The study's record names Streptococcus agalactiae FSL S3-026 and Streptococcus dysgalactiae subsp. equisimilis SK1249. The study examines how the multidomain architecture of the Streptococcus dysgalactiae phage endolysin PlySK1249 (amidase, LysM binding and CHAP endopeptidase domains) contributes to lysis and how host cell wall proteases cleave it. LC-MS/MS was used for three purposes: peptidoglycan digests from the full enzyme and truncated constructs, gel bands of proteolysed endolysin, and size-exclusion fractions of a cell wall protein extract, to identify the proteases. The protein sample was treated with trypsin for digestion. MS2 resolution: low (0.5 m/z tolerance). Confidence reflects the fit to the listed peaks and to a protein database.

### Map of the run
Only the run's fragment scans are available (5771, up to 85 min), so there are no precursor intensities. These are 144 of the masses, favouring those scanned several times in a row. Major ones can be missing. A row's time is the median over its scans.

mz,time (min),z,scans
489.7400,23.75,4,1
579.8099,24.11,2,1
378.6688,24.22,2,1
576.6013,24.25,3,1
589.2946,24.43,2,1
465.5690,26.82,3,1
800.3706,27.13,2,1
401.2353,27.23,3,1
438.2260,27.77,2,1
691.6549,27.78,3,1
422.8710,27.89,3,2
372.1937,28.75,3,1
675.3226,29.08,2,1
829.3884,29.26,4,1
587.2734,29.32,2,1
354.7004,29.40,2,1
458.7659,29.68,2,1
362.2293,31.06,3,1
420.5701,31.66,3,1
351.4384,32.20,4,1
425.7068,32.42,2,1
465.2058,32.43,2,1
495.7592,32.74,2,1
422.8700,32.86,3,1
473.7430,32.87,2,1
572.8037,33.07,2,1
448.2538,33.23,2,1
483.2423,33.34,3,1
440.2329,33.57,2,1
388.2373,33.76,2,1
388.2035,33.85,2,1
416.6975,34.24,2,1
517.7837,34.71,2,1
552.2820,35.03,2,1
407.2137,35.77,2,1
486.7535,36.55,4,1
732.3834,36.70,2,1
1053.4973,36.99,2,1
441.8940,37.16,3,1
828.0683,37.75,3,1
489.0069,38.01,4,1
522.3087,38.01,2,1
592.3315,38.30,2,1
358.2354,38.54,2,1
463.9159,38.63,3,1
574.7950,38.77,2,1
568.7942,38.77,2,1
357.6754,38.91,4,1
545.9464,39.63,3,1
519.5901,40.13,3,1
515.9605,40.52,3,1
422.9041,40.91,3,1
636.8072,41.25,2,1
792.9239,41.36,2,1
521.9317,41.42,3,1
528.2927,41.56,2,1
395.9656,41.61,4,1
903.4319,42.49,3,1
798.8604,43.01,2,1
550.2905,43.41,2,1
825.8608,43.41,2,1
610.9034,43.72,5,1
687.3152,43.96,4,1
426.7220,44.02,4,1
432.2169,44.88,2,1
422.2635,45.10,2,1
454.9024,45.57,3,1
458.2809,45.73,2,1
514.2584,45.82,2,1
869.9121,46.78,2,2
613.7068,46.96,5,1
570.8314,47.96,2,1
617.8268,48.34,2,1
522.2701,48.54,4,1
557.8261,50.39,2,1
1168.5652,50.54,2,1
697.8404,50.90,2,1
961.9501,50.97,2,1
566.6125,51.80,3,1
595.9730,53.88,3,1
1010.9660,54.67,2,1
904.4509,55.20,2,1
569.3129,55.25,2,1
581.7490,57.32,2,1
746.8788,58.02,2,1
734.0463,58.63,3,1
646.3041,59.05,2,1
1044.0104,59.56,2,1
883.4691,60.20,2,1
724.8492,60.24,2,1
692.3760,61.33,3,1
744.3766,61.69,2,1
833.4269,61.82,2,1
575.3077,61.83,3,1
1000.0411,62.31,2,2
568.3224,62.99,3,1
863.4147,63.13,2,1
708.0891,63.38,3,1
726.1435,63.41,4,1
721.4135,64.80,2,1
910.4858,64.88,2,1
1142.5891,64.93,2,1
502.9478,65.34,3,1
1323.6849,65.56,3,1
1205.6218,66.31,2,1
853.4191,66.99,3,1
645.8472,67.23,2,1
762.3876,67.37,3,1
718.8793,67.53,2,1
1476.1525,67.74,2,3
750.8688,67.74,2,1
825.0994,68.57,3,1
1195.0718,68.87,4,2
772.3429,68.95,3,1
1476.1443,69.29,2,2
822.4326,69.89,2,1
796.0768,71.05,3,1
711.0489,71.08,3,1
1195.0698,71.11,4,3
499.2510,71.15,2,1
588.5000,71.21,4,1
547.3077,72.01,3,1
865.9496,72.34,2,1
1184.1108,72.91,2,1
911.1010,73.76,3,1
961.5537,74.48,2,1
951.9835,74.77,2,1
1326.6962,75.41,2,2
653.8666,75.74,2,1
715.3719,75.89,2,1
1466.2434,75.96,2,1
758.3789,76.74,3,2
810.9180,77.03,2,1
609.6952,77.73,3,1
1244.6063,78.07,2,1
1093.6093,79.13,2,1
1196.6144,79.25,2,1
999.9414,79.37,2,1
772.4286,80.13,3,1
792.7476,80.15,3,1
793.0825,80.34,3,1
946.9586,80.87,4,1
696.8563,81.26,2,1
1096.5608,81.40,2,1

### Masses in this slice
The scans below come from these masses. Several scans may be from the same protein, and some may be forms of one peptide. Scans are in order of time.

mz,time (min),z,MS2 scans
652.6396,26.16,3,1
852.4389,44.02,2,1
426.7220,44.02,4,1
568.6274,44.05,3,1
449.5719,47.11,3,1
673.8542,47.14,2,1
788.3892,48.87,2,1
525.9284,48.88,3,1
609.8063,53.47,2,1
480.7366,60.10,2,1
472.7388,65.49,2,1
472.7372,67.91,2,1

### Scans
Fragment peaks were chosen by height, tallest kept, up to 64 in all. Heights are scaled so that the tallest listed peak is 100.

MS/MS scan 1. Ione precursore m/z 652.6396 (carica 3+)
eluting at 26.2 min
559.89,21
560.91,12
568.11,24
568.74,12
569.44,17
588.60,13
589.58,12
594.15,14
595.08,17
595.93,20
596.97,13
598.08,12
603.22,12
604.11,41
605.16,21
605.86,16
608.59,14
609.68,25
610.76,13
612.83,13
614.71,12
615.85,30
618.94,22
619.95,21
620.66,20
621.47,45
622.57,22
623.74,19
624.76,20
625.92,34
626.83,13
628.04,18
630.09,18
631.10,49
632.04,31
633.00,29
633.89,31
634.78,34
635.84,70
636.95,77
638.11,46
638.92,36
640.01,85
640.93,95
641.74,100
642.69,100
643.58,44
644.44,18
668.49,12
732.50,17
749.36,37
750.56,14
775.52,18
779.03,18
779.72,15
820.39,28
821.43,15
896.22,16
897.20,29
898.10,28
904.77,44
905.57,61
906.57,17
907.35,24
Fragment matches: 640.01 y12++, 749.36 y7+, 820.39 y8+, 821.43 y8+ isotope, 668.49 y13++
Peptide call: SVDTSMGFTPLAGPMMGTR - tentative
Source protein: Acetate kinase (ackA, A0A9X8SXL1), if the peptide is right

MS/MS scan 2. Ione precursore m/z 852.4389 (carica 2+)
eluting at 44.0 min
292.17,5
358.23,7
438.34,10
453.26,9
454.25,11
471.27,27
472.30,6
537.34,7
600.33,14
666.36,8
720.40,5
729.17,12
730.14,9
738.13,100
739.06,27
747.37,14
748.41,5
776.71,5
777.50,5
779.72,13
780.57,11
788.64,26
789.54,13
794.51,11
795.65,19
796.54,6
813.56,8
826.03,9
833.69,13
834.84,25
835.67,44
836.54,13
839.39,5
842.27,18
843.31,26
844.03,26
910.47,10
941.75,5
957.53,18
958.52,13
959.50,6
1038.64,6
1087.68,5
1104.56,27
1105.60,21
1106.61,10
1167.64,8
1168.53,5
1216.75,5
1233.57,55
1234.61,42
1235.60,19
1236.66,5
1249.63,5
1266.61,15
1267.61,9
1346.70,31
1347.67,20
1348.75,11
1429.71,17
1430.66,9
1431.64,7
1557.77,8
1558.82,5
Fragment matches: 738.13 y11++, 1233.57 y9+, 1234.61 y9+ isotope, 1346.70 y10+, 1104.56 y8+, 471.27 b4+, 843.31 prec-H2O++, 1105.60 y8+ isotope, 1347.67 y10+ isotope, 795.65 y12++, 957.53 y7+, 1429.71 b11+, 1266.61 b10+, 600.33 b5+, 747.37 b6+, 958.52 y7+ isotope, 454.25 b4-NH3+, 794.51 y6+, 438.34 y3+, 910.47 b7+, 1430.66 b11+ isotope, 1267.61 b10+ isotope, 453.26 b4-H2O+, 666.36 y5+, 1167.64 b9+, 1557.77 b12+, 358.23 b3+, 537.34 y4+, 472.30 b4+ isotope, 1038.64 b8+, 1558.82 b12+ isotope, 748.41 b6+ isotope, 1168.53 b9+ isotope, 1249.63 b10-NH3+, 1087.68 y8-NH3+
Peptide call: NDKIEFYQEVYKK - firm
Source protein: Cobalamin ECF transporter (AX245_05190, X5K1J7)

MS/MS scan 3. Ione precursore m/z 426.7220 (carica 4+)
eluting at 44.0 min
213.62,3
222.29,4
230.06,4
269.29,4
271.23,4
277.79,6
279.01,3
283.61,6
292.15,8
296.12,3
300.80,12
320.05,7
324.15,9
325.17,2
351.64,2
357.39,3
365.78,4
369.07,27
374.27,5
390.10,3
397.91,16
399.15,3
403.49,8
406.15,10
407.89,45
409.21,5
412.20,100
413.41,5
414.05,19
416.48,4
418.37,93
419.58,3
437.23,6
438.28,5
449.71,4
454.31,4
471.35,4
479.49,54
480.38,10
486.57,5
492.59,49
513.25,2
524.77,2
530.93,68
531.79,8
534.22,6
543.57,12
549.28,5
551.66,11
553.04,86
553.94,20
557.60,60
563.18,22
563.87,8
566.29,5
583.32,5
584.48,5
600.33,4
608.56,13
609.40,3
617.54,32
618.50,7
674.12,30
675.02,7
Fragment matches: 412.20 y9+++, 553.04 y8++, 530.93 y12+++, 479.49 y7++, 492.59 y11+++, 617.54 y9++, 674.12 y10++, 369.07 y8+++, 397.91 y6++, 300.80 b5++, 230.06 b2+, 600.33 b5+, 471.35 b4+
Peptide call: NDKIEFYQEVYKK - firm
Source protein: Cobalamin ECF transporter (AX245_05190, X5K1J7)

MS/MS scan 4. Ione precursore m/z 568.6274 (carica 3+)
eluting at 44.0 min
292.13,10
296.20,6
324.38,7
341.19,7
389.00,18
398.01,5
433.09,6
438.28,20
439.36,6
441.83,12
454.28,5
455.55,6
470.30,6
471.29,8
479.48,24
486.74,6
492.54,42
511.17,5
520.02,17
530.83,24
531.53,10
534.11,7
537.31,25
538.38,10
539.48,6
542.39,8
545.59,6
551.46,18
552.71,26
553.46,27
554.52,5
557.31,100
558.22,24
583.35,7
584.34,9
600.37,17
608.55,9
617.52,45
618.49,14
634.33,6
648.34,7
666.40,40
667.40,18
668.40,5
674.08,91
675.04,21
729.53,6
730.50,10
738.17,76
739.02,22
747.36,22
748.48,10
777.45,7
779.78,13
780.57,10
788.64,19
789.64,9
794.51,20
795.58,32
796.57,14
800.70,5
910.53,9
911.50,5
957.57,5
The same neutral mass as scan 3, at another charge and at about the same time. Shared peaks include that scan's b4+, b5+, y7++, y8++, y9++, y10++, y11+++ and y12+++.
Fragment matches: 674.08 y10++, 738.17 y11++, 617.52 y9++, 492.54 y11+++, 666.40 y5+, 795.58 y12++, 552.71 y8++, 537.31 y4+, 479.48 y7++, 530.83 y12+++, 747.36 b6+, 794.51 y6+, 438.28 y3+, 667.40 y5+ isotope, 520.02 b8++ or b12+++, 600.37 b5+, 538.38 y4+ isotope, 748.48 b6+ isotope, 910.53 b7+, 584.34 b9++, 471.29 b4+, 583.35 b5-NH3+, 777.45 y6-NH3+, 341.19 b3-NH3+, 648.34 y5-H2O+, 470.30 y7-H2O++, 439.36 y3+ isotope, 957.57 y7+, 911.50 b7+ isotope, 454.28 b4-NH3+
Peptide call: NDKIEFYQEVYKK - firm
Source protein: Cobalamin ECF transporter (AX245_05190, X5K1J7)

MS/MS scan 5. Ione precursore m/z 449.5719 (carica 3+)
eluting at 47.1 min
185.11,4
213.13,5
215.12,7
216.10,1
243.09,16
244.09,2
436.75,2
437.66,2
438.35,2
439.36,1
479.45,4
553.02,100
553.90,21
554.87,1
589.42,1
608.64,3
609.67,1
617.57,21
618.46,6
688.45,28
Relative to scan 3, the neutral mass is about 357.17 Da lighter. Shared peaks include that scan's y7++, y8++ and y9++. Shifted by that mass: that scan's b5+ to 243.09 (b2+ here).
Fragment matches: 553.02 y8++, 617.57 y9++, 243.09 b2+, 215.12 a2+, 479.45 y7++
Peptide call: IEFYQEVYKK - firm
Source protein: Cobalamin ECF transporter (AX245_05190, X5K1J7)

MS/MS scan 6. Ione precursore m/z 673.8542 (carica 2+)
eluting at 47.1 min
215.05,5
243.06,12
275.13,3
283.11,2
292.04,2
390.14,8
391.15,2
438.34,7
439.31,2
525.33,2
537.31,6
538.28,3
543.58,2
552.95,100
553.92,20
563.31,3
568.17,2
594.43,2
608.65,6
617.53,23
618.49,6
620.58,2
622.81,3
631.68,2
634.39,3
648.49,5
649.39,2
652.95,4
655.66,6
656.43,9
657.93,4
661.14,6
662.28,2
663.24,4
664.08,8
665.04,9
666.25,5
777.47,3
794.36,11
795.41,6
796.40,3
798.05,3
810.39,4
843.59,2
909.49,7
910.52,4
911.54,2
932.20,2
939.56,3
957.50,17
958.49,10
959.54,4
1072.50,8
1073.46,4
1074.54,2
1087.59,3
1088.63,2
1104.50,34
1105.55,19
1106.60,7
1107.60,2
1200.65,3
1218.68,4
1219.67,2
The same neutral mass as scan 5, at another charge and at about the same time. Recurring here: that scan's b2+, y8++ and y9++.
Fragment matches: 552.95 y8++, 1104.50 y8+, 617.53 y9++, 1105.55 y8+ isotope, 957.50 y7+, 243.06 b2+, 794.36 y6+, 958.49 y7+ isotope, 665.04 prec-H2O++, 1072.50 b8+, 390.14 b3+, 438.34 y3+, 909.49 b7+, 537.31 y4+, 795.41 y6+ isotope, 215.05 a2+, 810.39 b6+, 910.52 b7+ isotope, 1073.46 b8+ isotope, 663.24 b5-H2O+, 1200.65 b9+, 538.28 y4+ isotope, 275.13 y2+, 439.31 y3+ isotope, 391.15 b3+ isotope
Peptide call: IEFYQEVYKK - firm
Source protein: Cobalamin ECF transporter (AX245_05190, X5K1J7)

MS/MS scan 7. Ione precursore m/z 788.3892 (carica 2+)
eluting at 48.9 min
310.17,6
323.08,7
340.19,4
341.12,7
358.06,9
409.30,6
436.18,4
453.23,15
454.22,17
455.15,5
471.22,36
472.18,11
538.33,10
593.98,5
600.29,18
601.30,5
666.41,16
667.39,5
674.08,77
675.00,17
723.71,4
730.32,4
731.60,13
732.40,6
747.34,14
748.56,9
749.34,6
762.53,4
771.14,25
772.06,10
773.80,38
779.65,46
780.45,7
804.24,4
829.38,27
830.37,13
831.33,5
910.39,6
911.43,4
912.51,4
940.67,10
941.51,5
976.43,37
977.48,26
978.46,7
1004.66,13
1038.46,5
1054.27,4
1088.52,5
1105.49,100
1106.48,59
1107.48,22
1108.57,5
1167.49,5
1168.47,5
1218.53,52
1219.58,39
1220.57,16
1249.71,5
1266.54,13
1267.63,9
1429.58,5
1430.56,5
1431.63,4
Against scan 4, the neutral mass is about 128.10 Da lighter. The peaks in common include that scan's b4+, b5+, b6+ and b7+. Moved by the same mass: that scan's y3+ to 310.17 (y2+ here), y4+ to 409.30 (y3+ here), y5+ to 538.33 (y4+ here), y6+ to 666.41 (y5+ here), y7+ to 829.38 (y6+ here).
Fragment matches: 1105.49 y8+, 674.08 y10++, 1106.48 y8+ isotope, 1218.53 y9+, 779.65 prec-H2O++, 1219.58 y9+ isotope, 976.43 y7+, 471.22 b4+, 829.38 y6+, 977.48 y7+ isotope, 600.29 b5+, 454.22 b4-NH3+, 666.41 y5+, 453.23 b4-H2O+, 747.34 b6+, 731.60 y11++, 830.37 y6+ isotope, 1266.54 b10+, 472.18 b4+ isotope, 538.33 y4+, 358.06 b3+, 1267.63 b10+ isotope, 341.12 b3-NH3+, 310.17 y2+, 910.39 b7+, 409.30 y3+, 667.39 y5+ isotope, 1429.58 b11+, 1430.56 b11+ isotope, 1167.49 b9+, 1038.46 b8+, 455.15 b4-NH3+ isotope, 1168.47 b9+ isotope, 601.30 b5+ isotope, 1088.52 y8-NH3+, 730.32 b6-NH3+, 911.43 b7+ isotope, 340.19 b3-H2O+
Peptide call: NDKIEFYQEVYK - firm
Source protein: Cobalamin ECF transporter (AX245_05190, X5K1J7)

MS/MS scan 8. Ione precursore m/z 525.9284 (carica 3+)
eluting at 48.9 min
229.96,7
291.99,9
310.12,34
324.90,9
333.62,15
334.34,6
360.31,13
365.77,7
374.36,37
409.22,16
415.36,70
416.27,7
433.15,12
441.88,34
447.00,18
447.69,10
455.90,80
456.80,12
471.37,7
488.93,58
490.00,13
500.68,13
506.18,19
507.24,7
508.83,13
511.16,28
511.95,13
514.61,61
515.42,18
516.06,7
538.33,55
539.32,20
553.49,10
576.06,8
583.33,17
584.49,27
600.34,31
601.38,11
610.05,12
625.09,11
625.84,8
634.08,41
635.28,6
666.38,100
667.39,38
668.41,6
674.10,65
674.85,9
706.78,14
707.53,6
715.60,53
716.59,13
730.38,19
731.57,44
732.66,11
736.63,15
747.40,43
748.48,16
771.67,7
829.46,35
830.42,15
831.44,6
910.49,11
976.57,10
Same neutral mass as scan 7, at another charge and at about the same time. Recurring here: scan 7's y2+, y3+, y4+, y5+, y6+, y7+, y10++ and y11++.
Fragment matches: 666.38 y5+, 455.90 b7++, 415.36 y6++, 674.10 y10++, 488.93 y7++, 538.33 y4+, 715.60 b11++, 731.57 y11++, 747.40 b6+, 634.08 b10++, 667.39 y5+ isotope, 374.36 b6++, 829.46 y6+, 310.12 y2+, 600.34 b5+, 584.49 b9++, 539.32 y4+ isotope, 730.38 b6-NH3+, 447.00 b7-H2O++, 583.33 b5-NH3+, 748.48 b6+ isotope, 409.22 y3+, 830.42 y6+ isotope, 610.05 y9++, 601.38 b5+ isotope, 910.49 b7+, 553.49 y8++, 976.57 y7+, 471.37 b4+
Peptide call: NDKIEFYQEVYK - firm
Source protein: Cobalamin ECF transporter (AX245_05190, X5K1J7)

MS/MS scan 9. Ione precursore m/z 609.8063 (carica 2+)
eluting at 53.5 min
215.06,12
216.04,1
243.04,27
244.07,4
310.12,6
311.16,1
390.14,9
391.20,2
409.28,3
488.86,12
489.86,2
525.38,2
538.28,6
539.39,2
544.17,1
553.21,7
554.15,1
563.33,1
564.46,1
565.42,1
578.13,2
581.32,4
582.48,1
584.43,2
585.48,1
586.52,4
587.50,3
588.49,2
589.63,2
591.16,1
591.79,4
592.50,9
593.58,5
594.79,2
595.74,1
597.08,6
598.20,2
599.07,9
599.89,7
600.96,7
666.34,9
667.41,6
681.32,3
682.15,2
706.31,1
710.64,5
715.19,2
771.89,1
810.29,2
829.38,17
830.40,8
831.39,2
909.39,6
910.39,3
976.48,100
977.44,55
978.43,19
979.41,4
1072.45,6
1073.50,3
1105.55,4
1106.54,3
Compared with scan 6, this peptide measures about 128.10 Da lighter. Recurring here: scan 6's b2+, b3+, b6+, b7+ and b8+. Shifted by that mass: that scan's y3+ to 310.12 (y2+ here), y4+ to 409.28 (y3+ here), y6+ to 666.34 (y5+ here), y7+ to 829.38 (y6+ here), y8+ to 976.48 (y7+ here).
Fragment matches: 976.48 y7+, 977.44 y7+ isotope, 243.04 b2+, 829.38 y6+, 215.06 a2+, 488.86 y7++, 666.34 y5+, 390.14 b3+, 830.40 y6+ isotope, 553.21 b4+, 1072.45 b8+, 909.39 b7+, 310.12 y2+, 538.28 y4+, 1105.55 y8+, 681.32 b5+, 910.39 b7+ isotope, 1106.54 y8+ isotope, 1073.50 b8+ isotope, 409.28 y3+, 810.29 b6+, 539.39 y4+ isotope, 554.15 b4+ isotope
Peptide call: IEFYQEVYK - firm
Source protein: Cobalamin ECF transporter (AX245_05190, X5K1J7)

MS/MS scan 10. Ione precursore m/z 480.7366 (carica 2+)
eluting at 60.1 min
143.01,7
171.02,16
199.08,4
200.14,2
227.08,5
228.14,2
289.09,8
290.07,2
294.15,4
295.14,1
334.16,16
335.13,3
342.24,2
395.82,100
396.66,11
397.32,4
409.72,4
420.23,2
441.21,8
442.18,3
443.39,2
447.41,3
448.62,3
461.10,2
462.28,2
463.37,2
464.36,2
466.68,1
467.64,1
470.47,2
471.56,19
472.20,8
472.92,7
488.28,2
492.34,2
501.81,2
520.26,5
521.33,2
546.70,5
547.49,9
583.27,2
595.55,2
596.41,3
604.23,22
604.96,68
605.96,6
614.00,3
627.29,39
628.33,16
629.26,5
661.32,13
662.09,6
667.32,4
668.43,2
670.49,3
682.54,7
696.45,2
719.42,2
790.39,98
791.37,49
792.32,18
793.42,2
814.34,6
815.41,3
Fragment matches: 395.82 y5++, 790.39 y5+, 791.37 y5+ isotope, 627.29 y4+, 471.56 prec-H2O++, 334.16 b3+, 171.02 b2+, 628.33 y4+ isotope, 441.21 y3+, 814.34 b6+, 520.26 b4+, 294.15 y2+, 667.32 b5+, 815.41 b6+ isotope, 442.18 y3+ isotope, 521.33 b4+ isotope, 668.43 b5+ isotope
Peptide call: GLYWM(+15.99)FK - firm
Source protein: Cobalamin ECF transporter (AX245_05190, X5K1J7)

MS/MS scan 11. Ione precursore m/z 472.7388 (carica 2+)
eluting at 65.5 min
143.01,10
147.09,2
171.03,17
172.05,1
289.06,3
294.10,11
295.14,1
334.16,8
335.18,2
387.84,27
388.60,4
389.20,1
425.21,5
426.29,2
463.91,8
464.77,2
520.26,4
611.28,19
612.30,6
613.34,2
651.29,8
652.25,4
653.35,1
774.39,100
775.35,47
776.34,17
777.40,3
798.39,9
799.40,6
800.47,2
Against scan 10, this peptide measures about 16.00 Da lighter. Shared peaks include scan 10's b2+, b3+, b4+ and y2+. Moved by the same mass: that scan's b5+ to 651.29, b6+ to 798.39, y3+ to 425.21, y4+ to 611.28, y5+ to 774.39.
Fragment matches: 774.39 y5+, 775.35 y5+ isotope, 387.84 y5++, 611.28 y4+, 171.03 b2+, 294.10 y2+, 143.01 a2+, 798.39 b6+, 651.29 b5+, 463.91 prec-H2O++, 334.16 b3+, 612.30 y4+ isotope, 799.40 b6+ isotope, 425.21 y3+, 520.26 b4+, 652.25 b5+ isotope, 426.29 y3+ isotope, 147.09 y1+
Peptide call: GLYWMFK - firm
Source protein: Cobalamin ECF transporter (AX245_05190, X5K1J7)

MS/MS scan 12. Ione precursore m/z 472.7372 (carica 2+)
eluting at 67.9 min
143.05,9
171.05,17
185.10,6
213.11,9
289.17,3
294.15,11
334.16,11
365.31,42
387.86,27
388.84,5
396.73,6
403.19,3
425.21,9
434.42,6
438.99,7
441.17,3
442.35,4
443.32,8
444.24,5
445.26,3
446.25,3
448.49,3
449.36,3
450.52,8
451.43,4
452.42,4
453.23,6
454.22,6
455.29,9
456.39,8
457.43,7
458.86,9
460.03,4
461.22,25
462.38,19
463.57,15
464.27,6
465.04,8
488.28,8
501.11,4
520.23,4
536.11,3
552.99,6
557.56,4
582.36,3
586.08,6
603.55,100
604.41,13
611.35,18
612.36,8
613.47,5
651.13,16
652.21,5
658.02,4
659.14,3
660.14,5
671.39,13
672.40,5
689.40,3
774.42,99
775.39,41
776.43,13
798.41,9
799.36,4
Same precursor as scan 11, but 2 min later. The peaks in common include scan 11's b4+, b5+, b6+, y2+, y3+, y4+, y5+ and y5++.
Fragment matches: 774.42 y5+, 775.39 y5+ isotope, 387.86 y5++, 611.35 y4+, 171.05 b2+, 651.13 b5+, 294.15 y2+, 334.16 b3+, 143.05 a2+, 425.21 y3+, 798.41 b6+, 612.36 y4+ isotope, 652.21 b5+ isotope, 520.23 b4+, 799.36 b6+ isotope
Peptide call: GLYWMFK - firm
Source protein: Cobalamin ECF transporter (AX245_05190, X5K1J7)

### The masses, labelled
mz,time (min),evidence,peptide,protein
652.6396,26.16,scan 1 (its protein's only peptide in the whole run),SVDTSMGFTPLAGPMMGTR (only a guess),"ackA, if the peptide is right (rests on one peptide)"
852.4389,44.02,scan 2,NDKIEFYQEVYKK,Cobalamin ECF transporter (X5K1J7)
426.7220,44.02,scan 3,NDKIEFYQEVYKK,Cobalamin ECF transporter (X5K1J7)
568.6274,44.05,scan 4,NDKIEFYQEVYKK,Cobalamin ECF transporter (X5K1J7)
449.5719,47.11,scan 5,IEFYQEVYKK,Cobalamin ECF transporter (X5K1J7)
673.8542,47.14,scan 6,IEFYQEVYKK,Cobalamin ECF transporter (X5K1J7)
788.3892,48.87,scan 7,NDKIEFYQEVYK,Cobalamin ECF transporter (X5K1J7)
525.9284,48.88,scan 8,NDKIEFYQEVYK,Cobalamin ECF transporter (X5K1J7)
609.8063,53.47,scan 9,IEFYQEVYK,Cobalamin ECF transporter (X5K1J7)
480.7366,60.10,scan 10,GLYWM(+15.99)FK,Cobalamin ECF transporter (X5K1J7)
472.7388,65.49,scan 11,GLYWMFK,Cobalamin ECF transporter (X5K1J7)
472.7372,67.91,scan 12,GLYWMFK,Cobalamin ECF transporter (X5K1J7)

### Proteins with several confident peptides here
- Scans 2, 3, 4, 5, 6, 7, 8, 9, 10, 11 and 12: 5 peptides of Cobalamin ECF transporter (AX245_05190, X5K1J7). These scans cover residues 93-99 and 117-129 of its 129 residues.